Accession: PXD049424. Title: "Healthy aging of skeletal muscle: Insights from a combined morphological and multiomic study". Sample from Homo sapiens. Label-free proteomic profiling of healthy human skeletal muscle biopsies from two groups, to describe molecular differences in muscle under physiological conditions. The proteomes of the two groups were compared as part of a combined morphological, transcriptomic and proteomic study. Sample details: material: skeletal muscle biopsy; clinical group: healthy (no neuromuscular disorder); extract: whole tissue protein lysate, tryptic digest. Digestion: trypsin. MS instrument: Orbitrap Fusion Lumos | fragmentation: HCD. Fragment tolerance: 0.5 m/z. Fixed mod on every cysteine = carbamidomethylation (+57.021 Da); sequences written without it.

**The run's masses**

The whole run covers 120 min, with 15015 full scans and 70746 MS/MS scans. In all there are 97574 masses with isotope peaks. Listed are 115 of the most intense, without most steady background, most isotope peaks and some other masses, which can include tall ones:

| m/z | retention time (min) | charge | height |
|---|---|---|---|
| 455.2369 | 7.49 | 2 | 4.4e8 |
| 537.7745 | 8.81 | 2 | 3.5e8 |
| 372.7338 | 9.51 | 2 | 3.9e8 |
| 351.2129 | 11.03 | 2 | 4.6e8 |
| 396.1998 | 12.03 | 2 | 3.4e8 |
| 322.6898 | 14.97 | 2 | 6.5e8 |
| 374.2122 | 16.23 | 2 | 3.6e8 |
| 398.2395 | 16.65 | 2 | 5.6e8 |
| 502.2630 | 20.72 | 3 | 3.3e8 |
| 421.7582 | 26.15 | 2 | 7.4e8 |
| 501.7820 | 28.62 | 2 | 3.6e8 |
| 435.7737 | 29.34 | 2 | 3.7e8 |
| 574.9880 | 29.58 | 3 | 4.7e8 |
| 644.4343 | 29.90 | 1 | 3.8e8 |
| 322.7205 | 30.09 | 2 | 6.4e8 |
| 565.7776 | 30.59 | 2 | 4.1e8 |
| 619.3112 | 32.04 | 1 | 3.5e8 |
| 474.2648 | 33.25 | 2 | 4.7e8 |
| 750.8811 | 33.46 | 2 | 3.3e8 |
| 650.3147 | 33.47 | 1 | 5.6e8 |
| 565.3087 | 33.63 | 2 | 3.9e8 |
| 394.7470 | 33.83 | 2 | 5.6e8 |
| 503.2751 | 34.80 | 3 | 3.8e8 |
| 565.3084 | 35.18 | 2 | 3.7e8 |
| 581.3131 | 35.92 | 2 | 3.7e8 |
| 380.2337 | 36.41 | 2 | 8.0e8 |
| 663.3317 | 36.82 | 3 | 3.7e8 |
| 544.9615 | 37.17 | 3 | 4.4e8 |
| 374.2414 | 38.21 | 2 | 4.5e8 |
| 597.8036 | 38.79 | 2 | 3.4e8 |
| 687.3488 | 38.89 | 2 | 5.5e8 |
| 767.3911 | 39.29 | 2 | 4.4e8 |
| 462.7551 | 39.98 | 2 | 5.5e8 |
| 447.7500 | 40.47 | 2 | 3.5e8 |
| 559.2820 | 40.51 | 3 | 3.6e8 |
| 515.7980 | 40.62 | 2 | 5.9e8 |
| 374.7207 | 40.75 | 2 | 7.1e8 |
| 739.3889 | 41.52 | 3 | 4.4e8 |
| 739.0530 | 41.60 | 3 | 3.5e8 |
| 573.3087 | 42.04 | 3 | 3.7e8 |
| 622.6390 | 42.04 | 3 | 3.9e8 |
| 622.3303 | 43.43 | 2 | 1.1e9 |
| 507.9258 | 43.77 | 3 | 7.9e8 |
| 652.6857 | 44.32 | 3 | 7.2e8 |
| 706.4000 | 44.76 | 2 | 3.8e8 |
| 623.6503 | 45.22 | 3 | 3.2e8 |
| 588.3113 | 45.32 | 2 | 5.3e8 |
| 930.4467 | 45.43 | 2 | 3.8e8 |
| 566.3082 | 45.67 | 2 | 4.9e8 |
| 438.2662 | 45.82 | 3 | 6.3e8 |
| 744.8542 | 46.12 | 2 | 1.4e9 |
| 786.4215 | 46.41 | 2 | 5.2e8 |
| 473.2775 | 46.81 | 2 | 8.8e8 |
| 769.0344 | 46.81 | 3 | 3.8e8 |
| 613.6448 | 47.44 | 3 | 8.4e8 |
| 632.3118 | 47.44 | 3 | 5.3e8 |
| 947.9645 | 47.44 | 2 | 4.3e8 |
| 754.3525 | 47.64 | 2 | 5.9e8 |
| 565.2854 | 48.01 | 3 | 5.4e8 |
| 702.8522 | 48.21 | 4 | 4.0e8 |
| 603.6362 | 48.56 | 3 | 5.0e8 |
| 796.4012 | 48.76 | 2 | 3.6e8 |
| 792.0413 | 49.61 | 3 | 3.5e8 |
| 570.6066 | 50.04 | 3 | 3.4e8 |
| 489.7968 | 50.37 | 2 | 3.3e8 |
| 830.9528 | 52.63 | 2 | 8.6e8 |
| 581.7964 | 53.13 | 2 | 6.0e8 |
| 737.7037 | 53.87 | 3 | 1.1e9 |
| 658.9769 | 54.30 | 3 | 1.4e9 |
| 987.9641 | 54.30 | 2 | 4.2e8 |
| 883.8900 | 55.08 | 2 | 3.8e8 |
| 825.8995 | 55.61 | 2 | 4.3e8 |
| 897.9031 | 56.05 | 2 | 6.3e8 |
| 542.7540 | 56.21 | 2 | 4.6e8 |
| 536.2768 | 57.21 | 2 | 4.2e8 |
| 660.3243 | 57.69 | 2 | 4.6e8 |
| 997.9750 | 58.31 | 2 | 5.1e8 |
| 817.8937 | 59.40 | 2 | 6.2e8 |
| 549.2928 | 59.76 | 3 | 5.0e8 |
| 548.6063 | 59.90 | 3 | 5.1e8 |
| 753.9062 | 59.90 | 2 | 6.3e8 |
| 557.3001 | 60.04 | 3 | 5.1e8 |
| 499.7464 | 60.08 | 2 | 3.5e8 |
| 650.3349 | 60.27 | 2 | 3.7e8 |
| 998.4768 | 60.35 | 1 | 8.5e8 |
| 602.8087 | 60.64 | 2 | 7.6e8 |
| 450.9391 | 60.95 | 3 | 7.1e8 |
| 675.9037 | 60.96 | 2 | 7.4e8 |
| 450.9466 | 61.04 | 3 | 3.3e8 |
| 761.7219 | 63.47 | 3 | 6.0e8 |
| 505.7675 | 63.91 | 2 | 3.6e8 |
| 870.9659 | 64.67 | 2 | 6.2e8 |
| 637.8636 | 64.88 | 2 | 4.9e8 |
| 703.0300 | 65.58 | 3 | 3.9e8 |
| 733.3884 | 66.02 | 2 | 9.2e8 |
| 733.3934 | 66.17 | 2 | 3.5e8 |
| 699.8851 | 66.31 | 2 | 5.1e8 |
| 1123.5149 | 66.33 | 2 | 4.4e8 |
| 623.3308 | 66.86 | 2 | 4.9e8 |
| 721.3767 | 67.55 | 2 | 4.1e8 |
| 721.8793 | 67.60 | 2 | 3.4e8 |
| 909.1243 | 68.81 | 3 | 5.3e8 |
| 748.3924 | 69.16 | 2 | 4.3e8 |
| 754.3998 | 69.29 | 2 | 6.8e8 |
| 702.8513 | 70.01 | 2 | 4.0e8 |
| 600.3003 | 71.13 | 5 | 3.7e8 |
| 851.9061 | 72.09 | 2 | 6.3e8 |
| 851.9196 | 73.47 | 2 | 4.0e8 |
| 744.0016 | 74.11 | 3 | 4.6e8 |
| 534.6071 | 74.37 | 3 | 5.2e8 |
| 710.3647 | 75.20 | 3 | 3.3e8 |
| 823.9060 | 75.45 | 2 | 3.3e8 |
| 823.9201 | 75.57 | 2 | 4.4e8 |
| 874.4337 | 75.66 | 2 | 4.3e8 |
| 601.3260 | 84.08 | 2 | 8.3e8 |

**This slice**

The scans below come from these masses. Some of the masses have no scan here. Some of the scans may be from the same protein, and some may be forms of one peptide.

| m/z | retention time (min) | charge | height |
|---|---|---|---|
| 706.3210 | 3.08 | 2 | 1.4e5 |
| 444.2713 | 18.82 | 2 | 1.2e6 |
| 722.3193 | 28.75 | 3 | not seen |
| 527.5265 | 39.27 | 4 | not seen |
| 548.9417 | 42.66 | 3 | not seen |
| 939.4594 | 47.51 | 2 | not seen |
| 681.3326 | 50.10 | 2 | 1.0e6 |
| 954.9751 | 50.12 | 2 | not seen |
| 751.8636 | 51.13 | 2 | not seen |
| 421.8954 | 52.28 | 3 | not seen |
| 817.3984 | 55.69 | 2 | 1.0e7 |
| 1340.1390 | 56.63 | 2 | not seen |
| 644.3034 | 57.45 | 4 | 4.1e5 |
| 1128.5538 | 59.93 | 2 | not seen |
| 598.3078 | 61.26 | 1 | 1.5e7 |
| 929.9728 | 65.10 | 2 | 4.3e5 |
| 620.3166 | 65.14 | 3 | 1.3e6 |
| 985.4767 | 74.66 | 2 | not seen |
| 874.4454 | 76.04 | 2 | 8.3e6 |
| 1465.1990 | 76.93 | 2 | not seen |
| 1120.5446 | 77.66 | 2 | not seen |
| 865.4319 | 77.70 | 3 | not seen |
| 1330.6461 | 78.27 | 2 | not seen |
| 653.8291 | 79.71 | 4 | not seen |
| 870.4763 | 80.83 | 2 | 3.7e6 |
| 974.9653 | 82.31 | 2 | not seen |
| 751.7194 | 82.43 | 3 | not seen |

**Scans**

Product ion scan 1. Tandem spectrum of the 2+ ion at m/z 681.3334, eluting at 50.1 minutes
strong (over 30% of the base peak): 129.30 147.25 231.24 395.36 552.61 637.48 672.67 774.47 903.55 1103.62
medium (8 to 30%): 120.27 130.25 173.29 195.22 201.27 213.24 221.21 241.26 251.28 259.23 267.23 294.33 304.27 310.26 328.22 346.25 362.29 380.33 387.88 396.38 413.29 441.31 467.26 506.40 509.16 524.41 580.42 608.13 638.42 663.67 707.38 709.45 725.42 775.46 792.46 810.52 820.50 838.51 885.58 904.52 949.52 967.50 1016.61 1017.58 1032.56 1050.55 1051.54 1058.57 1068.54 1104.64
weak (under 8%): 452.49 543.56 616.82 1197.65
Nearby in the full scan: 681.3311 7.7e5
Assigned peaks: 147.25 -> y1 | 294.33 -> y2 | 395.36 -> y3 | 524.41 -> y4 | 637.48 -> y5 | 774.47 -> y6 | 387.88 -> y6^2+ | 903.55 -> y7 | 452.49 -> y7^2+ | 1016.61 -> y8 | 509.16 -> y8^2+ | 1103.62 -> y9 | 552.61 -> y9^2+ | 616.82 -> y10^2+ | 259.23 -> b2 | 346.25 -> b3 | 725.42 -> b6 | 838.51 -> b7 | 967.50 -> b8 | 1068.54 -> b9 | 129.30 -> y1-H2O | 506.40 -> y4-H2O | 885.58 -> y7-H2O | 543.56 -> y9-H2O^2+ | 241.26 -> b2-H2O | 328.22 -> b3-H2O | 441.31 -> b4-H2O | 707.38 -> b6-H2O | 820.50 -> b7-H2O | 949.52 -> b8-H2O | 1050.55 -> b9-H2O | 1197.65 -> b10-H2O | 231.24 -> a2 | 810.52 -> a7 | 672.67 -> parent-H2O^2+ | 120.27 -> Imm-F | 396.38 -> y3 M+1 | 638.42 -> y5 M+1 | 775.46 -> y6 M+1 | 904.52 -> y7 M+1 | 1017.58 -> y8 M+1 | 1051.54 -> b9-H2O M+1 | 1104.64 -> y9 M+1
Likeliest peptide: EESLEHLETFK
Estimated confidence: secure
Source protein: Myosin-7 (MYH7, P12883) (or a close relative)

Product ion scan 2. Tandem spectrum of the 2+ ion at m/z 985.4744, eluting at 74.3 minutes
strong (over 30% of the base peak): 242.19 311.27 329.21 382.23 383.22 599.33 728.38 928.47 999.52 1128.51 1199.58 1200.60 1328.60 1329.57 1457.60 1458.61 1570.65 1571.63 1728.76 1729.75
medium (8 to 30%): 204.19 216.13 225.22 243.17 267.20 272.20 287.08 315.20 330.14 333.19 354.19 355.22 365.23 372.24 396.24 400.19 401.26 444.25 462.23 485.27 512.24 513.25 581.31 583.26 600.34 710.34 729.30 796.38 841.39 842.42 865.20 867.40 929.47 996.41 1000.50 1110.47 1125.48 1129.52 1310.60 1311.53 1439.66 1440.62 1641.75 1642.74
Assigned peaks: 204.19 -> y2 | 333.19 -> y3 | 462.23 -> y4 | 599.33 -> y5 | 728.38 -> y6 | 841.39 -> y7 | 928.47 -> y8 | 999.52 -> y9 | 1128.51 -> y10 | 1199.58 -> y11 | 1328.60 -> y12 | 1457.60 -> y13 | 1570.65 -> y14 | 1641.75 -> y15 | 1728.76 -> y16 | 865.20 -> y16^2+ | 242.19 -> b2 | 329.21 -> b3 | 400.19 -> b4 | 513.25 -> b5 | 842.42 -> b8 | 315.20 -> y3-H2O | 444.25 -> y4-H2O | 581.31 -> y5-H2O | 710.34 -> y6-H2O | 1110.47 -> y10-H2O | 1310.60 -> y12-H2O | 1439.66 -> y13-H2O | 225.22 -> b2-NH3 | 311.27 -> b3-H2O | 382.23 -> b4-H2O | 372.24 -> a4 | 485.27 -> a5 | 729.30 -> y6 M+1 | 929.47 -> y8 M+1 | 1000.50 -> y9 M+1 | 1200.60 -> y11 M+1 | 1311.53 -> y12-H2O M+1 | 1329.57 -> y12 M+1 | 1458.61 -> y13 M+1 | 1571.63 -> y14 M+1 | 1642.74 -> y15 M+1 | 1729.75 -> y16 M+1
Likeliest peptide: LQSALEEAEASLEHEEGK
Estimated confidence: secure
Source protein: Myosin-7 (MYH7, P12883) (or a close relative)

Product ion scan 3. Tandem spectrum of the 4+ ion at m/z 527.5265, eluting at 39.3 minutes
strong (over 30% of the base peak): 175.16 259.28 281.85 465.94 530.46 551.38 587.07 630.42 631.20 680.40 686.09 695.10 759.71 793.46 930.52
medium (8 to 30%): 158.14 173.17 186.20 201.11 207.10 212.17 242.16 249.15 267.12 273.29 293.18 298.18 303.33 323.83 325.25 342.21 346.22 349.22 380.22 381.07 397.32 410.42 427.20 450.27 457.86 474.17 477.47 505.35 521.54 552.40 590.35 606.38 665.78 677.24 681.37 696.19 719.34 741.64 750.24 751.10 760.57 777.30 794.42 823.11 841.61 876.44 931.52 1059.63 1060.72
Assigned peaks: 175.16 -> y1 | 303.33 -> y2 | 450.27 -> y3 | 551.38 -> y4 | 680.40 -> y5 | 793.46 -> y6 | 397.32 -> y6^2+ | 930.52 -> y7 | 465.94 -> y7^2+ | 1059.63 -> y8 | 530.46 -> y8^2+ | 587.07 -> y9^2+ | 630.42 -> y10^2+ | 695.10 -> y11^2+ | 759.71 -> y12^2+ | 876.44 -> y14^2+ | 242.16 -> b2 | 427.20 -> b4 | 590.35 -> b5 | 719.34 -> b6 | 158.14 -> y1-NH3 | 552.40 -> y4 M+1 | 681.37 -> y5 M+1 | 794.42 -> y6 M+1 | 931.52 -> y7 M+1 | 1060.72 -> y8 M+1
Likeliest peptide: LKNAYEESLEHLETFKR
Estimated confidence: secure
Source protein: Myosin-7 (MYH7, P12883) (or a close relative)

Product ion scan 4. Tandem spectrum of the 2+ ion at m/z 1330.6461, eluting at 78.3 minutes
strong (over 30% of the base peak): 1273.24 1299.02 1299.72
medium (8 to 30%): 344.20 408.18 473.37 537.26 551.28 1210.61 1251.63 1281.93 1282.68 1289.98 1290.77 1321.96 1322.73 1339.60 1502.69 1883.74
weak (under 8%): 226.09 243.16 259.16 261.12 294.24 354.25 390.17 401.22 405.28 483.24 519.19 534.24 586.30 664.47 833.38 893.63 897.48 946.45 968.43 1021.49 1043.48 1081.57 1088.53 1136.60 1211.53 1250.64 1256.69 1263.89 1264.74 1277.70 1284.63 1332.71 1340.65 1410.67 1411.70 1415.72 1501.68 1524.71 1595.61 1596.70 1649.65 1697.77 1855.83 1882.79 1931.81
Assigned peaks: 261.12 -> y2 | 408.18 -> y3 | 537.26 -> y4 | 1136.60 -> y10 | 1250.64 -> y12 | 354.25 -> b3 | 483.24 -> b4 | 968.43 -> b8 | 1081.57 -> b9 | 1210.61 -> b10 | 1339.60 -> b11 | 1410.67 -> b12 | 1524.71 -> b14 | 1882.79 -> b18 | 390.17 -> y3-H2O | 519.19 -> y4-H2O | 946.45 -> y8-H2O | 226.09 -> b2-NH3 | 1321.96 -> parent-H2O^2+ | 1211.53 -> b10 M+1 | 1340.65 -> b11 M+1 | 1411.70 -> b12 M+1
Likeliest peptide: ELE[Dehydrated]EISERLEEAGGATSVQIEM[Oxidation]NK
Estimated confidence: outside chance
Close rivals: ELEEIS[Dehydrated]ERLEEAGGATSVQIEM[Oxidation]NK (outside chance); ELEE[Dehydrated]ISERLEEAGGATSVQIEM[Oxidation]NK (outside chance); ELEEISE[Dehydrated]RLEEAGGATSVQIEM[Oxidation]NK (outside chance)
Source protein: Myosin-7 (MYH7, P12883) (or a close relative), if the peptide is right

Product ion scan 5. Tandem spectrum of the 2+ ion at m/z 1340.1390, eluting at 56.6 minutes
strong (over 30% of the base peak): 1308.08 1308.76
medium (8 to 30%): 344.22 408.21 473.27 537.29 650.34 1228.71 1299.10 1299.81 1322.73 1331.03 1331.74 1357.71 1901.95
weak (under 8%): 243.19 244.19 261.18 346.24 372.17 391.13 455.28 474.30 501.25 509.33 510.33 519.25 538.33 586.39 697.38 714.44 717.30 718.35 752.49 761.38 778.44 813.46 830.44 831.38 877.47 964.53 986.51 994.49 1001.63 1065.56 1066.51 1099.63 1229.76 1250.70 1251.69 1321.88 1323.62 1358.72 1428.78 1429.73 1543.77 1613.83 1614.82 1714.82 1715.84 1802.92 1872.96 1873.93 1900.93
Assigned peaks: 261.18 -> y2 | 408.21 -> y3 | 537.29 -> y4 | 650.34 -> y5 | 778.44 -> y6 | 877.47 -> y7 | 964.53 -> y8 | 1065.56 -> y9 | 1250.70 -> y12 | 372.17 -> b3 | 501.25 -> b4 | 830.44 -> b7 | 986.51 -> b8 | 1099.63 -> b9 | 1228.71 -> b10 | 1357.71 -> b11 | 1428.78 -> b12 | 1613.83 -> b15 | 1714.82 -> b16 | 1900.93 -> b18 | 391.13 -> y3-NH3 | 519.25 -> y4-H2O | 761.38 -> y6-NH3 | 344.22 -> a3 | 473.27 -> a4 | 586.39 -> a5 | 1872.96 -> a18 | 1331.03 -> parent-H2O^2+ | 538.33 -> y4 M+1 | 1066.51 -> y9 M+1 | 1229.76 -> b10 M+1 | 1251.69 -> y12 M+1 | 1358.72 -> b11 M+1 | 1429.73 -> b12 M+1 | 1614.82 -> b15 M+1 | 1715.84 -> b16 M+1
Likeliest peptide: ELEEISERLEEAGGATSVQIEM[Oxidation]NK at M+1
Estimated confidence: outside chance
Source protein: Myosin-7 (MYH7, P12883) (or a close relative), if the peptide is right

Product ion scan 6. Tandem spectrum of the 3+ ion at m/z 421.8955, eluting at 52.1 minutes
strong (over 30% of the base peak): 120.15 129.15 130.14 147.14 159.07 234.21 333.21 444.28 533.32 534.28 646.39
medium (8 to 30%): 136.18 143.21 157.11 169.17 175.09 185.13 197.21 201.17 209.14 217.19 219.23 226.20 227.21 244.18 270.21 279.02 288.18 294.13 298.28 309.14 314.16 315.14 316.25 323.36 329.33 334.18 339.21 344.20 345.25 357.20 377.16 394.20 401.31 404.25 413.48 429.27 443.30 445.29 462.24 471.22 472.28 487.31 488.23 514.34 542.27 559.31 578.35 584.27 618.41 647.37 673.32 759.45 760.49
Assigned peaks: 147.14 -> y1 | 333.21 -> y2 | 462.24 -> y3 | 533.32 -> y4 | 646.39 -> y5 | 759.45 -> y6 | 444.28 -> y7^2+ | 377.16 -> b3 | 618.41 -> b5 | 559.31 -> b9^2+ | 129.15 -> y1-H2O | 488.23 -> b4-NH3 | 234.21 -> a2 | 120.15 -> Imm-F | 159.07 -> Imm-W | 534.28 -> y4 M+1 | 647.37 -> y5 M+1 | 760.49 -> y6 M+1
Likeliest peptide: NFDKILAEWK
Estimated confidence: secure
Source protein: Myosin-7 (MYH7, P12883) (or a close relative)

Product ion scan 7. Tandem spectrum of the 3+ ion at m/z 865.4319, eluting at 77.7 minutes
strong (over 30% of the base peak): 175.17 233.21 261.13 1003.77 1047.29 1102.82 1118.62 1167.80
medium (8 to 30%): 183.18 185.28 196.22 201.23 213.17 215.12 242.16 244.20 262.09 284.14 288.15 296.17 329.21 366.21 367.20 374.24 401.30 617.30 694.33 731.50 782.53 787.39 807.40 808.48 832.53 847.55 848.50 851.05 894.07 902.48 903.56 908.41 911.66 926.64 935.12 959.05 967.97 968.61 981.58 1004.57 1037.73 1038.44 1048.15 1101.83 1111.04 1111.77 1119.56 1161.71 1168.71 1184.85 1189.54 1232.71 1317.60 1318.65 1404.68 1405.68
Assigned peaks: 175.17 -> y1 | 288.15 -> y2 | 401.30 -> y3 | 201.23 -> y3^2+ | 981.58 -> y8 | 782.53 -> y14^2+ | 911.66 -> y16^2+ | 967.97 -> y17^2+ | 1003.77 -> y18^2+ | 1047.29 -> y19^2+ | 1111.04 -> y20^2+ | 1167.80 -> y21^2+ | 261.13 -> b2 | 374.24 -> b3 | 902.48 -> b8 | 959.05 -> y17-H2O^2+ | 233.21 -> a2 | 903.56 -> b8 M+1
Likeliest peptide: MELQSALEEAEASLE[Dehydrated]HEEGKILR
Estimated confidence: outside chance
Close rivals: MELQSALEEAEAS[Dehydrated]LEHEEGKILR (outside chance); MELQSALEEAE[Dehydrated]ASLEHEEGKILR (outside chance)
Source protein: Myosin-7 (MYH7, P12883), if the peptide is right

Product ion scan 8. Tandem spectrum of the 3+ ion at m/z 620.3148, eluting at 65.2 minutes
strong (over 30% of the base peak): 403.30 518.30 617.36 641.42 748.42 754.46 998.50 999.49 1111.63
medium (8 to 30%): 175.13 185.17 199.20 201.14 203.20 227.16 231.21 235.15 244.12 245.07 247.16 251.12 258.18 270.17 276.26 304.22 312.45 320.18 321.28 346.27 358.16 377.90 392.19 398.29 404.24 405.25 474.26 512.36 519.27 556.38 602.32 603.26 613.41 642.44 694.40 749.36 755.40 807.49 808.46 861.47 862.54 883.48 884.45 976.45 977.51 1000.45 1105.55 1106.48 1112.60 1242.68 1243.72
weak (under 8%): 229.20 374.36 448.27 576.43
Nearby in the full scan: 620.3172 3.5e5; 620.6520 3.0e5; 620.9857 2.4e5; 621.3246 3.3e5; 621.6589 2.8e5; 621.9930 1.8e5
Assigned peaks: 175.13 -> y1 | 304.22 -> y2 | 403.30 -> y3 | 518.30 -> y4 | 617.36 -> y5 | 748.42 -> y6 | 861.47 -> y7 | 976.45 -> y8 | 1105.55 -> y9 | 270.17 -> b2 | 398.29 -> b3 | 512.36 -> b4 | 641.42 -> b5 | 321.28 -> b5^2+ | 754.46 -> b6 | 377.90 -> b6^2+ | 883.48 -> b7 | 998.50 -> b8 | 1111.63 -> b9 | 556.38 -> b9^2+ | 1242.68 -> b10 | 404.24 -> y3 M+1 | 519.27 -> y4 M+1 | 642.44 -> b5 M+1 | 749.36 -> y6 M+1 | 755.40 -> b6 M+1 | 862.54 -> y7 M+1 | 884.45 -> b7 M+1 | 977.51 -> y8 M+1 | 999.49 -> b8 M+1 | 1106.48 -> y9 M+1 | 1112.60 -> b9 M+1 | 1243.72 -> b10 M+1
Likeliest peptide: RLQNEIEDLMVDVER
Estimated confidence: secure
Source protein: Myosin-7 (MYH7, P12883) (or a close relative)

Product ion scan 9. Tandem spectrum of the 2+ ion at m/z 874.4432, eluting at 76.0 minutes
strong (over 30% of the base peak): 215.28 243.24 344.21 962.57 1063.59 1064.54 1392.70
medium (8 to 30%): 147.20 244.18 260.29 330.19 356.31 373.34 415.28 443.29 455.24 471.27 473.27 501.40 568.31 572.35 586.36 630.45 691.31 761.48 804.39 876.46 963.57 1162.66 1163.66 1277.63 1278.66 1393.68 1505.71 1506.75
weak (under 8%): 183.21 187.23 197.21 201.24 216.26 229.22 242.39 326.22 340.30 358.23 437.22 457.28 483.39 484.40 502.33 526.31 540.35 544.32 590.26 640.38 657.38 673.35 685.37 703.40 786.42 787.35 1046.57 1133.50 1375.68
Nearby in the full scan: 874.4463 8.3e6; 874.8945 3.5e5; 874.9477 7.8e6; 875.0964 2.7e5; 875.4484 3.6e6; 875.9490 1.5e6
Assigned peaks: 147.20 -> y1 | 260.29 -> y2 | 373.34 -> y3 | 501.40 -> y4 | 630.45 -> y5 | 761.48 -> y6 | 962.57 -> y8 | 1063.59 -> y9 | 1162.66 -> y10 | 1277.63 -> y11 | 1392.70 -> y12 | 1505.71 -> y13 | 243.24 -> b2 | 356.31 -> b3 | 471.27 -> b4 | 586.36 -> b5 | 685.37 -> b6 | 786.42 -> b7 | 483.39 -> y4-H2O | 484.40 -> y4-NH3 | 1046.57 -> y9-NH3 | 568.31 -> b5-H2O | 215.28 -> a2 | 443.29 -> a4 | 657.38 -> a6 | 502.33 -> y4 M+1 | 963.57 -> y8 M+1 | 1064.54 -> y9 M+1 | 1163.66 -> y10 M+1 | 1278.66 -> y11 M+1 | 1393.68 -> y12 M+1 | 1506.75 -> y13 M+1
Likeliest peptide: LELDDVTSNMEQIIK
Estimated confidence: secure
Source protein: Myosin-7 (MYH7, P12883) (or a close relative)

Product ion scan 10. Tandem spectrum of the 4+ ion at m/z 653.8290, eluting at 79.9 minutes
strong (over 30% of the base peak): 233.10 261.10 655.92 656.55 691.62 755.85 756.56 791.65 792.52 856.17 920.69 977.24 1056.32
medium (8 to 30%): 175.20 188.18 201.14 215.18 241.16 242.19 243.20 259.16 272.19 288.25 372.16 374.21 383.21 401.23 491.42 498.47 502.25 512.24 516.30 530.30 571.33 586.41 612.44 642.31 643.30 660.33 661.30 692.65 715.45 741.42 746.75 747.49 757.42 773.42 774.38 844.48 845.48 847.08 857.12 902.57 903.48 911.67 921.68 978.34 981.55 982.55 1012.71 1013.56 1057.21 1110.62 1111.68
Assigned peaks: 175.20 -> y1 | 288.25 -> y2 | 401.23 -> y3 | 201.14 -> y3^2+ | 586.41 -> y5 | 715.45 -> y6 | 844.48 -> y7 | 981.55 -> y8 | 491.42 -> y8^2+ | 1110.62 -> y9 | 612.44 -> y10^2+ | 655.92 -> y11^2+ | 691.62 -> y12^2+ | 755.85 -> y13^2+ | 791.65 -> y14^2+ | 856.17 -> y15^2+ | 920.69 -> y16^2+ | 977.24 -> y17^2+ | 1012.71 -> y18^2+ | 1056.32 -> y19^2+ | 261.10 -> b2 | 374.21 -> b3 | 502.25 -> b4 | 660.33 -> b6 | 773.42 -> b7 | 902.57 -> b8 | 642.31 -> b6-H2O | 233.10 -> a2 | 571.33 -> b5-H2O or y15^3+ | 661.30 -> b6 M+1 | 845.48 -> y7 M+1 | 903.48 -> b8 M+1 | 982.55 -> y8 M+1
Likeliest peptide: MELQSALEEAEASLEHEEGKILR
Estimated confidence: secure
Source protein: Myosin-7 (MYH7, P12883)

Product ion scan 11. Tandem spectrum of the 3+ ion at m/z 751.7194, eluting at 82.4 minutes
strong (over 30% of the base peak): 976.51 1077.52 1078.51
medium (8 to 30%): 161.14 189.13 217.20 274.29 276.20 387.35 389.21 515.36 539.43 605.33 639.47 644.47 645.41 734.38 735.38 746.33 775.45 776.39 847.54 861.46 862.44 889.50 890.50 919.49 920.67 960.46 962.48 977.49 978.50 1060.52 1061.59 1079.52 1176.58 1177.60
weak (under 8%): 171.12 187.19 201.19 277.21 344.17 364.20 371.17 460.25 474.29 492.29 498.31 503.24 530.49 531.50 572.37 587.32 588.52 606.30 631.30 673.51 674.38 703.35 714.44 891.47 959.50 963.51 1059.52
Assigned peaks: -
Likeliest peptide: no confident match

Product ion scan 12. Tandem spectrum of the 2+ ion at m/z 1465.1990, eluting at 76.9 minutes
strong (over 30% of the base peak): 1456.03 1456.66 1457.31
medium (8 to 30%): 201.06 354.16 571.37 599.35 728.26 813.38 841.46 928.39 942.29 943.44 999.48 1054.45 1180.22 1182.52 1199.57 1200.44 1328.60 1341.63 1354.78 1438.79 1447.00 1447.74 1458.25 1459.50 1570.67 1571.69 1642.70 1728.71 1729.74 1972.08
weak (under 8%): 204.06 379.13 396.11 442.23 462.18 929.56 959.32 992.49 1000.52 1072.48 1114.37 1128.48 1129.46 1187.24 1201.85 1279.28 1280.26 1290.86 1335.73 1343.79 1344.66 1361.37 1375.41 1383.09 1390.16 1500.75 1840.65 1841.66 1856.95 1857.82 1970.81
Assigned peaks: 204.06 -> y2 | 462.18 -> y4 | 599.35 -> y5 | 728.26 -> y6 | 841.46 -> y7 | 928.39 -> y8 | 999.48 -> y9 | 1128.48 -> y10 | 1199.57 -> y11 | 1328.60 -> y12 | 1570.67 -> y14 | 1728.71 -> y16 | 1856.95 -> y17 | 442.23 -> b4 | 571.37 -> b5 | 959.32 -> b8 | 1072.48 -> b9 | 1729.74 -> b15 | 354.16 -> b3-NH3 | 813.38 -> b7-NH3 | 942.29 -> b8-NH3 | 1054.45 -> b9-H2O | 1341.63 -> b12-NH3 | 1182.52 -> b10-H2O or y11-NH3 | 1456.03 -> parent-H2O^2+ | 1456.66 -> parent-NH3^2+ | 929.56 -> y8 M+1 | 1000.52 -> y9 M+1 | 1129.46 -> y10 M+1 | 1200.44 -> y11 M+1 | 1857.82 -> y17 M+1
Likeliest peptide: QLEAEKMELQSALEEAEASLEHEEGK at M+1
Estimated confidence: probable
Close rivals: QLEAEKMELQ[Deamidated]SALEEAEASLEHEEGK (outside chance)
Source protein: Myosin-7 (MYH7, P12883)

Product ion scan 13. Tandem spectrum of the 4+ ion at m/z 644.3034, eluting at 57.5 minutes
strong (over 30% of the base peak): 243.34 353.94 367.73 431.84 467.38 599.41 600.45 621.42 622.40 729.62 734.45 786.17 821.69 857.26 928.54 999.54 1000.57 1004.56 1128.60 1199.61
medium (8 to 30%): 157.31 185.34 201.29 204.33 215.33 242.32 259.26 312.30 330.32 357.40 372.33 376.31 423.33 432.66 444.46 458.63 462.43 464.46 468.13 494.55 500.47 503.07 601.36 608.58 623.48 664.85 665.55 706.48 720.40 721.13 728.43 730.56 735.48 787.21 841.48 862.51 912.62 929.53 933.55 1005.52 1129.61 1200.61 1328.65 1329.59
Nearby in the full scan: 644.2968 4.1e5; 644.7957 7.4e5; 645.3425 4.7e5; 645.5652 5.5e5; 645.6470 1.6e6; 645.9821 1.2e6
Against scan 2, this peptide measures about 604.25 Da heavier. Shared peaks include scan 2's y5, y6, y7, y8, y9, y10, y11 and y12. Moved by the same mass: that scan's b3 to 933.55 (b8 here), b4 to 1004.56 (b9 here).
Assigned peaks: 204.33 -> y2 | 462.43 -> y4 | 599.41 -> y5 | 728.43 -> y6 | 841.48 -> y7 | 928.54 -> y8 | 999.54 -> y9 | 500.47 -> y9^2+ | 1128.60 -> y10 | 1199.61 -> y11 | 600.45 -> y11^2+ | 1328.65 -> y12 | 664.85 -> y12^2+ | 729.62 -> y13^2+ | 786.17 -> y14^2+ | 821.69 -> y15^2+ | 201.29 -> b2 | 933.55 -> b8 | 467.38 -> b8^2+ | 1004.56 -> b9 | 503.07 -> b9^2+ | 720.40 -> y13-H2O^2+ | 312.30 -> b3-NH3 | 929.53 -> y8 M+1 | 1000.57 -> y9 M+1 | 1005.52 -> b9 M+1 | 1129.61 -> y10 M+1 | 1200.61 -> y11 M+1 | 1329.59 -> y12 M+1
Likeliest peptide: AEKM[Oxidation]ELQSALEEAEASLEHEEGK
Estimated confidence: secure
Source protein: Myosin-7 (MYH7, P12883)

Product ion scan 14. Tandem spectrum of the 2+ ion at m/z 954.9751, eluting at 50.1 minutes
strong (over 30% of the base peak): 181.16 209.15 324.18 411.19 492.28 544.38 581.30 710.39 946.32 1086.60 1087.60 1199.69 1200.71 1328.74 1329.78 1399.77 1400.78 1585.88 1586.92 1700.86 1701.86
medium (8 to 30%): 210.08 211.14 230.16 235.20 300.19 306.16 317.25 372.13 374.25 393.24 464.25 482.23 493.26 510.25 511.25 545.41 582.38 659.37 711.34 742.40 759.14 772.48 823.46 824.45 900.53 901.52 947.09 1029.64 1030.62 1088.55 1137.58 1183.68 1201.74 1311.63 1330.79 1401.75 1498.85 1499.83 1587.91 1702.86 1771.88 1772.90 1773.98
Assigned peaks: 317.25 -> y2 | 544.38 -> y4 | 659.37 -> y5 | 772.48 -> y6 | 900.53 -> y7 | 1029.64 -> y8 | 1086.60 -> y9 | 1199.69 -> y10 | 1328.74 -> y11 | 1399.77 -> y12 | 1498.85 -> y13 | 1585.88 -> y14 | 1700.86 -> y15 | 1771.88 -> y16 | 209.15 -> b2 | 324.18 -> b3 | 411.19 -> b4 | 510.25 -> b5 | 581.30 -> b6 | 710.39 -> b7 | 823.46 -> b8 | 1137.58 -> b11 | 300.19 -> y2-NH3 | 1311.63 -> y11-NH3 | 306.16 -> b3-H2O | 393.24 -> b4-H2O | 492.28 -> b5-H2O | 181.16 -> a2 | 482.23 -> a5 | 946.32 -> parent-H2O^2+ | 493.26 -> b5-H2O M+1 | 511.25 -> b5 M+1 | 545.41 -> y4 M+1 | 582.38 -> b6 M+1 | 711.34 -> b7 M+1 | 824.45 -> b8 M+1 | 901.52 -> y7 M+1 | 1087.60 -> y9 M+1 | 1200.71 -> y10 M+1 | 1329.78 -> y11 M+1 | 1400.78 -> y12 M+1 | 1499.83 -> y13 M+1 | 1586.92 -> y14 M+1 | 1772.90 -> y16 M+1
Likeliest peptide: HADSVAELGEQIDNLQR[Methyl]
Estimated confidence: probable
Source protein: Myosin-7 (MYH7, P12883) (or a close relative)

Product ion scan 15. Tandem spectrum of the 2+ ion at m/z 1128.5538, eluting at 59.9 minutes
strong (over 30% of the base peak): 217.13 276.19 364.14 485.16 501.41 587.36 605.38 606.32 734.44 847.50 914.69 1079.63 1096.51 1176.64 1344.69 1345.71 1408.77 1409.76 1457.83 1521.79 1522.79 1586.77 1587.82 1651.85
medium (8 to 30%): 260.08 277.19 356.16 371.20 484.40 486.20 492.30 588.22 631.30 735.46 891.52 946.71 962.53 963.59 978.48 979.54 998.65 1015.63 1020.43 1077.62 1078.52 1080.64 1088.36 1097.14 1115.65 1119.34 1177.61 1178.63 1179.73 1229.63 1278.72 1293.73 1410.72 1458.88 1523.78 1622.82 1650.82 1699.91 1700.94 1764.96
Assigned peaks: 501.41 -> y4 | 891.52 -> y7 | 978.48 -> y8 | 1079.63 -> y9 | 1178.63 -> y10 | 1293.73 -> y11 | 1408.77 -> y12 | 1521.79 -> y13 | 1650.82 -> y14 | 946.71 -> y16^2+ | 217.13 -> b2 | 364.14 -> b3 | 492.30 -> b4 | 605.38 -> b5 | 734.44 -> b6 | 847.50 -> b7 | 962.53 -> b8 | 1077.62 -> b9 | 1176.64 -> b10 | 998.65 -> b17^2+ | 484.40 -> y4-NH3 | 587.36 -> b5-H2O | 1119.34 -> parent-H2O^2+ | 588.22 -> b5-H2O M+1 | 735.46 -> b6 M+1 | 963.59 -> b8 M+1 | 1078.52 -> b9 M+1 | 1080.64 -> y9 M+1 | 1177.61 -> b10 M+1 | 1522.79 -> y13 M+1
Likeliest peptide: SEFKLELDDVTSNM[Oxidation]EQIIK at M+1
Estimated confidence: outside chance
Close rivals: SEFKLELDDVTSN[Deamidated]M[Oxidation]EQIIK (outside chance)
Source protein: Myosin-7 (MYH7, P12883) (or a close relative), if the peptide is right

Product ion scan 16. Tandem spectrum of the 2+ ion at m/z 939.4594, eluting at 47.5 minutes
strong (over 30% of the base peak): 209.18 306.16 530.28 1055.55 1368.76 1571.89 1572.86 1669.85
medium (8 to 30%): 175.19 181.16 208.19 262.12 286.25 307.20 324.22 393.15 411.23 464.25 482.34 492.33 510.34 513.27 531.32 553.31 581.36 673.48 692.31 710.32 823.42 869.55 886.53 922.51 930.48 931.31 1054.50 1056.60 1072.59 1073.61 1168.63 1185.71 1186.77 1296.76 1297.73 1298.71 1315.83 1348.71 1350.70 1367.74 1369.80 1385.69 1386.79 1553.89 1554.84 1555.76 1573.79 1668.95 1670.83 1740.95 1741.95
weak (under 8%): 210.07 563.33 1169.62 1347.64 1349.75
Assigned peaks: 175.19 -> y1 | 530.28 -> y4 | 869.55 -> y7 | 1055.55 -> y9 | 1168.63 -> y10 | 1297.73 -> y11 | 1368.76 -> y12 | 1554.84 -> y14 | 1669.85 -> y15 | 1740.95 -> y16 | 209.18 -> b2 | 324.22 -> b3 | 411.23 -> b4 | 510.34 -> b5 | 581.36 -> b6 | 710.32 -> b7 | 823.42 -> b8 | 1348.71 -> b13 | 286.25 -> y2-NH3 | 513.27 -> y4-NH3 | 1350.70 -> y12-H2O | 306.16 -> b3-H2O | 393.15 -> b4-H2O | 492.33 -> b5-H2O | 563.33 -> b6-H2O | 692.31 -> b7-H2O | 181.16 -> a2 | 482.34 -> a5 | 553.31 -> a6 | 930.48 -> parent-H2O^2+ | 531.32 -> y4 M+1 | 1056.60 -> y9 M+1 | 1169.62 -> y10 M+1 | 1298.71 -> y11 M+1 | 1349.75 -> b13 M+1 | 1369.80 -> y12 M+1 | 1555.76 -> y14 M+1 | 1670.83 -> y15 M+1 | 1741.95 -> y16 M+1
Likeliest peptide: HADSVAELGEQ[Ammonia-loss]IDNLQR
Estimated confidence: uncertain
Close rivals: HADSVAELGEQIDNLQ[Ammonia-loss]R (outside chance); HADSVAELGEQIDN[Ammonia-loss]LQR (outside chance)
Source protein: Myosin-7 (MYH7, P12883) (or a close relative), if the peptide is right

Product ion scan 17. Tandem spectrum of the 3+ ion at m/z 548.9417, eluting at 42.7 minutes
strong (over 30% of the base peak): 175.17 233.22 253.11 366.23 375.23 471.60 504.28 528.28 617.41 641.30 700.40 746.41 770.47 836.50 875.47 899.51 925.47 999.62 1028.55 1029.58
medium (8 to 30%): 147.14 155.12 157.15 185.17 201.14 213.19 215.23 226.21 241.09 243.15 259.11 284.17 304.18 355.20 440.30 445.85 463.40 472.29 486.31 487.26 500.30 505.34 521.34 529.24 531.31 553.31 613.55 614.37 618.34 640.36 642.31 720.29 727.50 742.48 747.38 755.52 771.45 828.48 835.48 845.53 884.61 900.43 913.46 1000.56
Assigned peaks: 175.17 -> y1 | 304.18 -> y2 | 375.23 -> y3 | 504.28 -> y4 | 617.41 -> y5 | 746.41 -> y6 | 875.47 -> y7 | 528.28 -> b4 | 641.30 -> b5 | 770.47 -> b6 | 899.51 -> b7 | 1028.55 -> b8 | 157.15 -> y1-H2O | 486.31 -> y4-H2O | 500.30 -> a4 | 505.34 -> y4 M+1 | 529.24 -> b4 M+1 | 618.34 -> y5 M+1 | 642.31 -> b5 M+1 | 747.38 -> y6 M+1 | 771.45 -> b6 M+1 | 900.43 -> b7 M+1 | 1029.58 -> b8 M+1
Likeliest peptide: RIEELEEEIEAER
Estimated confidence: uncertain
Close rivals: RIEELEEELEAER (uncertain)
Source protein: Myosin-7 (MYH7, P12883) (or a close relative)

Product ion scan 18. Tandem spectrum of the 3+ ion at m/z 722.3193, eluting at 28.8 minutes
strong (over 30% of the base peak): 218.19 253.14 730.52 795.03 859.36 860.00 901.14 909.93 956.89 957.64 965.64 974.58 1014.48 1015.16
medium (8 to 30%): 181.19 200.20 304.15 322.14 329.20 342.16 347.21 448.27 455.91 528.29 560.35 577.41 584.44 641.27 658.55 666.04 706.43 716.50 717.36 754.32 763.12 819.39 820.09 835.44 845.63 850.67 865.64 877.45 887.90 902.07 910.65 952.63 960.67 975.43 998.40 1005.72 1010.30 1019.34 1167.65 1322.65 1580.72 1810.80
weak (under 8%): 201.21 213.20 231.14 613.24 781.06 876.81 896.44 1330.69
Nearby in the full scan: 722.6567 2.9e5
Assigned peaks: 218.19 -> y2 | 347.21 -> y3 | 448.27 -> y4 | 577.41 -> y5 | 835.44 -> y7 | 998.40 -> y8 | 763.12 -> y12^2+ | 819.39 -> y13^2+ | 876.81 -> y14^2+ | 956.89 -> y15^2+ | 1014.48 -> y16^2+ | 253.14 -> b2 | 528.29 -> b4 | 641.27 -> b5 | 754.32 -> b6 | 455.91 -> b7^2+ | 1167.65 -> b9 | 584.44 -> b9^2+ | 1330.69 -> b10 | 666.04 -> b10^2+ | 730.52 -> b11^2+ | 795.03 -> b12^2+ | 859.36 -> b13^2+ | 909.93 -> b14^2+ | 974.58 -> b15^2+ | 1010.30 -> b16^2+ | 200.20 -> y2-H2O | 329.20 -> y3-H2O | 560.35 -> y5-NH3 | 1005.72 -> y16-H2O^2+ | 901.14 -> b14-H2O^2+ | 965.64 -> b15-H2O^2+ | 613.24 -> a5 | 706.43 -> y6 or y11^2+ | 716.50 -> parent-H2O^3+
Likeliest peptide: HDCDLLREQYEEETEAK
Estimated confidence: secure
Source protein: Myosin-7 (MYH7, P12883) (or a close relative)

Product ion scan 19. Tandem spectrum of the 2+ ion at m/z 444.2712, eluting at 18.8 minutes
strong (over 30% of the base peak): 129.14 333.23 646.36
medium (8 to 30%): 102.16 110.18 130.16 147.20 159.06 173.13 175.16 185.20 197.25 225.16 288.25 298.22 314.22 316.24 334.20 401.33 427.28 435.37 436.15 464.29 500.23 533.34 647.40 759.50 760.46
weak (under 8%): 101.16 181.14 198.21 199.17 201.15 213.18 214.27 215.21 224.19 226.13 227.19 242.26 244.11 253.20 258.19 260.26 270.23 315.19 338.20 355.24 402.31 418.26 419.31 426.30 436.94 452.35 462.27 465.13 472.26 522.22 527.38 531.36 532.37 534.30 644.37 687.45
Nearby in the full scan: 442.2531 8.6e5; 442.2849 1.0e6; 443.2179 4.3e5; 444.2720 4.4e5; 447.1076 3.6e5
Against scan 6, this peptide measures about 376.14 Da lighter. The peaks in common include that scan's y1, y2, y3, y4, y5 and y6. Moved by the same mass: scan 6's b5 to 242.26 (b2 here).
Assigned peaks: 147.20 -> y1 | 333.23 -> y2 | 462.27 -> y3 | 533.34 -> y4 | 646.36 -> y5 | 759.50 -> y6 | 242.26 -> b2 | 355.24 -> b3 | 426.30 -> b4 | 129.14 -> y1-H2O | 316.24 -> y2-NH3 | 224.19 -> b2-H2O | 225.16 -> b2-NH3 | 338.20 -> b3-NH3 | 101.16 -> a1 | 214.27 -> a2 | 527.38 -> a5 | 435.37 -> parent-H2O^2+ | 159.06 -> Imm-W | 534.30 -> y4 M+1 | 647.40 -> y5 M+1 | 760.46 -> y6 M+1
Likeliest peptide: KILAEWK
Estimated confidence: secure
Source protein: Myosin-7 (MYH7, P12883) (or a close relative)

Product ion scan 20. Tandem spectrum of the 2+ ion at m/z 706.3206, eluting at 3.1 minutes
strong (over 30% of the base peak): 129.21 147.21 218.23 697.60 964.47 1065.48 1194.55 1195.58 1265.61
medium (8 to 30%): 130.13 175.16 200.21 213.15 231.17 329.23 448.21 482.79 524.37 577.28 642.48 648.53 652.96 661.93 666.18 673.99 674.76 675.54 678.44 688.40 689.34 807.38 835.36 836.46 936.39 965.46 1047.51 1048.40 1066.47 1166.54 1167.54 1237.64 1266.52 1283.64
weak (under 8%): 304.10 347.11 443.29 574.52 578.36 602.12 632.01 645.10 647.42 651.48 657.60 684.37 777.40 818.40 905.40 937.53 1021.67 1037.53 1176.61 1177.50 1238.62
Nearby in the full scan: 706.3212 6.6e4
Relative to scan 18, this peptide measures about 753.31 Da lighter. Shared peaks include that scan's y2, y3 and y4. Moved by the same mass, divided by the ion's charge: that scan's b13^2+ to 482.79 (b7^2+ here).
Assigned peaks: 147.21 -> y1 | 218.23 -> y2 | 347.11 -> y3 | 448.21 -> y4 | 964.47 -> b7 | 482.79 -> b7^2+ | 1065.48 -> b8 | 1194.55 -> b9 | 1265.61 -> b10 | 200.21 -> y2-H2O | 329.23 -> y3-H2O | 1047.51 -> b8-H2O | 1176.61 -> b9-H2O | 1177.50 -> b9-NH3 | 129.21 -> a1 | 807.38 -> a6 | 936.39 -> a7 | 1037.53 -> a8 | 1166.54 -> a9 | 577.28 -> b4 or y5 | 688.40 -> b5-H2O or y6-H2O | 835.36 -> y7 or b6 | 1237.64 -> y10-H2O or a10 | 697.60 -> parent-H2O^2+ | 965.46 -> b7 M+1 | 1048.40 -> b8-H2O M+1 | 1066.47 -> b8 M+1 | 1195.58 -> b9 M+1 | 1266.52 -> b10 M+1
Likeliest peptide: REQYEEETEAK
Estimated confidence: secure
Source protein: Myosin-7 (MYH7, P12883) (or a close relative)

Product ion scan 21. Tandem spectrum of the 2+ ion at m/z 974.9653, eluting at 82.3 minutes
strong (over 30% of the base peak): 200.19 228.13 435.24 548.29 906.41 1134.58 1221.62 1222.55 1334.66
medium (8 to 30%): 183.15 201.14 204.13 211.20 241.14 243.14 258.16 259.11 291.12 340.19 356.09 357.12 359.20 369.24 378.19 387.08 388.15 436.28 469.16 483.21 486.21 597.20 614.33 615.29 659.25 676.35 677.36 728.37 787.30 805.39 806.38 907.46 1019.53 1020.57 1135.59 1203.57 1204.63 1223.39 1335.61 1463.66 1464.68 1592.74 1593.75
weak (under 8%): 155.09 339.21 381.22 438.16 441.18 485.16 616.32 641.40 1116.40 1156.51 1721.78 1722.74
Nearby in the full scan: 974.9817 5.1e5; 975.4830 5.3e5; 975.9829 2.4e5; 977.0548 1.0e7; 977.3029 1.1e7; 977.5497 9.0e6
Assigned peaks: 204.13 -> y2 | 291.12 -> y3 | 378.19 -> y4 | 435.24 -> y5 | 548.29 -> y6 | 676.35 -> y7 | 805.39 -> y8 | 906.41 -> y9 | 1019.53 -> y10 | 1134.58 -> y11 | 1221.62 -> y12 | 1334.66 -> y13 | 1463.66 -> y14 | 1592.74 -> y15 | 1721.78 -> y16 | 228.13 -> b2 | 357.12 -> b3 | 486.21 -> b4 | 615.29 -> b5 | 728.37 -> b6 | 1203.57 -> y12-H2O | 211.20 -> b2-NH3 | 339.21 -> b3-H2O | 340.19 -> b3-NH3 | 469.16 -> b4-NH3 | 597.20 -> b5-H2O | 200.19 -> a2 | 787.30 -> a7 or y8-H2O | 436.28 -> y5 M+1 | 616.32 -> b5 M+1 | 677.36 -> y7 M+1 | 806.38 -> y8 M+1 | 907.46 -> y9 M+1 | 1020.57 -> y10 M+1 | 1135.59 -> y11 M+1 | 1204.63 -> y12-H2O M+1 | 1222.55 -> y12 M+1 | 1335.61 -> y13 M+1 | 1593.75 -> y15 M+1 | 1722.74 -> y16 M+1
Likeliest peptide: NLQ[Deamidated]EEISDLTEQLGSSGK
Estimated confidence: secure
Source protein: Myosin-7 (MYH7, P12883)

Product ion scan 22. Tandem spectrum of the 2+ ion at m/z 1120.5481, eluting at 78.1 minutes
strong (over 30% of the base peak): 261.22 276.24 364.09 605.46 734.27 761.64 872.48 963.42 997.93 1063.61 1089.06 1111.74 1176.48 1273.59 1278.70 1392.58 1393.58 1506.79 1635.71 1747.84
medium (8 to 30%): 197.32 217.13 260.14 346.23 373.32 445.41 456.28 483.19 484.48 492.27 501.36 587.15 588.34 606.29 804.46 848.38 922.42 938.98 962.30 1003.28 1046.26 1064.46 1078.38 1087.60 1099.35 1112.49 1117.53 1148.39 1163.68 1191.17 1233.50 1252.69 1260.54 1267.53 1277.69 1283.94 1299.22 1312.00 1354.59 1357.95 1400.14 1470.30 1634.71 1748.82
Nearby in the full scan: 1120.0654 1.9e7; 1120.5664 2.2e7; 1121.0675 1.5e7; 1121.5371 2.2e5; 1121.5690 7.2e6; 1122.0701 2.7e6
Compared with scan 9, the neutral mass is about 492.21 Da heavier. The peaks in common include that scan's y2, y3 and y4.
Assigned peaks: 260.14 -> y2 | 373.32 -> y3 | 501.36 -> y4 | 963.42 -> y8 | 1064.46 -> y9 | 1163.68 -> y10 | 1278.70 -> y11 | 1393.58 -> y12 | 1506.79 -> y13 | 1635.71 -> y14 | 1748.82 -> y15 | 938.98 -> y16^2+ | 217.13 -> b2 | 364.09 -> b3 | 492.27 -> b4 | 605.46 -> b5 | 734.27 -> b6 | 962.30 -> b8 | 1176.48 -> b10 | 1277.69 -> b11 | 483.19 -> y4-H2O | 346.23 -> b3-H2O | 587.15 -> b5-H2O | 588.34 -> b5-NH3 | 1260.54 -> b11-NH3 or y11-H2O | 1111.74 -> parent-H2O^2+ | 606.29 -> b5 M+1
Likeliest peptide: SEFKLELDDVTSN[Deamidated]MEQIIK
Estimated confidence: favoured
Source protein: Myosin-7 (MYH7, P12883) (or a close relative), if the peptide is right

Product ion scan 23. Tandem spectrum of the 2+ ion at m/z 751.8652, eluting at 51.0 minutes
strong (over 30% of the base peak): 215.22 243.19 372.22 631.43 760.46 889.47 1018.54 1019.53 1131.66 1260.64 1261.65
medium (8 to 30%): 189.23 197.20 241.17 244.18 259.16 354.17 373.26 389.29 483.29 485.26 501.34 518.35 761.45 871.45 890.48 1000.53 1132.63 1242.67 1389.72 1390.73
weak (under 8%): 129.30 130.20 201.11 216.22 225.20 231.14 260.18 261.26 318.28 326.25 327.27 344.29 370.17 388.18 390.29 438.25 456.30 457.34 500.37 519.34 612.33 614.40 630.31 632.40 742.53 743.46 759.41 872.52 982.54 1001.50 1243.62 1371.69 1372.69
Assigned peaks: 189.23 -> y1 | 318.28 -> y2 | 389.29 -> y3 | 518.35 -> y4 | 631.43 -> y5 | 760.46 -> y6 | 889.47 -> y7 | 1018.54 -> y8 | 1131.66 -> y9 | 1260.64 -> y10 | 1389.72 -> y11 | 243.19 -> b2 | 372.22 -> b3 | 485.26 -> b4 | 500.37 -> y4-H2O | 501.34 -> y4-NH3 | 742.53 -> y6-H2O | 871.45 -> y7-H2O | 1000.53 -> y8-H2O | 1242.67 -> y10-H2O | 1371.69 -> y11-H2O | 225.20 -> b2-H2O | 354.17 -> b3-H2O | 215.22 -> a2 | 344.29 -> a3 | 457.34 -> a4 | 373.26 -> b3 M+1 | 390.29 -> y3 M+1 | 519.34 -> y4 M+1 | 632.40 -> y5 M+1 | 761.45 -> y6 M+1 | 890.48 -> y7 M+1 | 1019.53 -> y8 M+1 | 1132.63 -> y9 M+1 | 1261.65 -> y10 M+1 | 1390.73 -> y11 M+1
Likeliest peptide: IEELEEEIEAER[Methyl]
Estimated confidence: uncertain
Close rivals: IEELEEELEAER[Methyl] (uncertain)
Source protein: Myosin-7 (MYH7, P12883) (or a close relative)

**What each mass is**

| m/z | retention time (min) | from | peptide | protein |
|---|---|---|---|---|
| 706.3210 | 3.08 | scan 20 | REQYEEETEAK | MYH7 (or a close relative) |
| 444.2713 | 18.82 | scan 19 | KILAEWK | MYH7 (or a close relative) |
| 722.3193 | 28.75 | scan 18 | HDCDLLREQYEEETEAK | MYH7 (or a close relative) |
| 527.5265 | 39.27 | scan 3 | LKNAYEESLEHLETFKR | MYH7 (or a close relative) |
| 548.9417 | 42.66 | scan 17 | RIEELEEEIEAER (I or L uncertain) | MYH7 (or a close relative) |
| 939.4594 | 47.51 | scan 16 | HADSVAELGEQ[Ammonia-loss]IDNLQR (only a guess) | MYH7 (or a close relative), if the peptide is right |
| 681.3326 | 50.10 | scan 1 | EESLEHLETFK | MYH7 (or a close relative) |
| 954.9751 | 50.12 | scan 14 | HADSVAELGEQIDNLQR[Methyl] | MYH7 (or a close relative) |
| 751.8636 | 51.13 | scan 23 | IEELEEEIEAER[Methyl] (I or L uncertain) | MYH7 (or a close relative) |
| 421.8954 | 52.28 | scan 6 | NFDKILAEWK | MYH7 (or a close relative) |
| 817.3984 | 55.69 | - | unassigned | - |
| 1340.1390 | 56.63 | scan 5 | ELEEISERLEEAGGATSVQIEM[Oxidation]NK at M+1 (only a guess) | MYH7 (or a close relative), if the peptide is right |
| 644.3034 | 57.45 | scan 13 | AEKM[Oxidation]ELQSALEEAEASLEHEEGK | MYH7 |
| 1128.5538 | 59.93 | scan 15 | SEFKLELDDVTSNM[Oxidation]EQIIK at M+1 (only a guess) | MYH7 (or a close relative), if the peptide is right |
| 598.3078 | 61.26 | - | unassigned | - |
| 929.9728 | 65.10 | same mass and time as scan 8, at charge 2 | RLQNEIEDLMVDVER | MYH7 (or a close relative) |
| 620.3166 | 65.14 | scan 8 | RLQNEIEDLMVDVER | MYH7 (or a close relative) |
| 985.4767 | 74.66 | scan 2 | LQSALEEAEASLEHEEGK | MYH7 (or a close relative) |
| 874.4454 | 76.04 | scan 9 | LELDDVTSNMEQIIK | MYH7 (or a close relative) |
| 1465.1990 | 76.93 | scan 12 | QLEAEKMELQSALEEAEASLEHEEGK at M+1 | MYH7 |
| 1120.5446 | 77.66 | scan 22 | SEFKLELDDVTSN[Deamidated]MEQIIK (uncertain) | MYH7 (or a close relative), if the peptide is right |
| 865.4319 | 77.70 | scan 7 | MELQSALEEAEASLE[Dehydrated]HEEGKILR (only a guess) | MYH7, if the peptide is right |
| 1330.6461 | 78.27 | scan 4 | ELE[Dehydrated]EISERLEEAGGATSVQIEM[Oxidation]NK (only a guess) | MYH7 (or a close relative), if the peptide is right |
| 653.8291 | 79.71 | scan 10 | MELQSALEEAEASLEHEEGKILR | MYH7 |
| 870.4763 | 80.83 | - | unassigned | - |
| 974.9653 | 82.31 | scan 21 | NLQ[Deamidated]EEISDLTEQLGSSGK | MYH7 |
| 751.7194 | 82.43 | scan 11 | unassigned | - |

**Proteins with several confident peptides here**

- Scans 1, 2, 3, 6, 8, 9, 10, 12, 13, 14, 17, 18, 19, 20, 21 and 23: 16 peptides of Myosin-7 (MYH7, P12883). These scans cover residues 1114-1126, 1196-1212, 1226-1240, 1338-1354, 1420-1434, 1448-1457, 1484-1500, 1504-1521 and 1532-1560 of its 1935 residues. 12 of the peptides could also come from a close relative. Scans 4, 5, 7, 15, 16 and 22 may belong here too.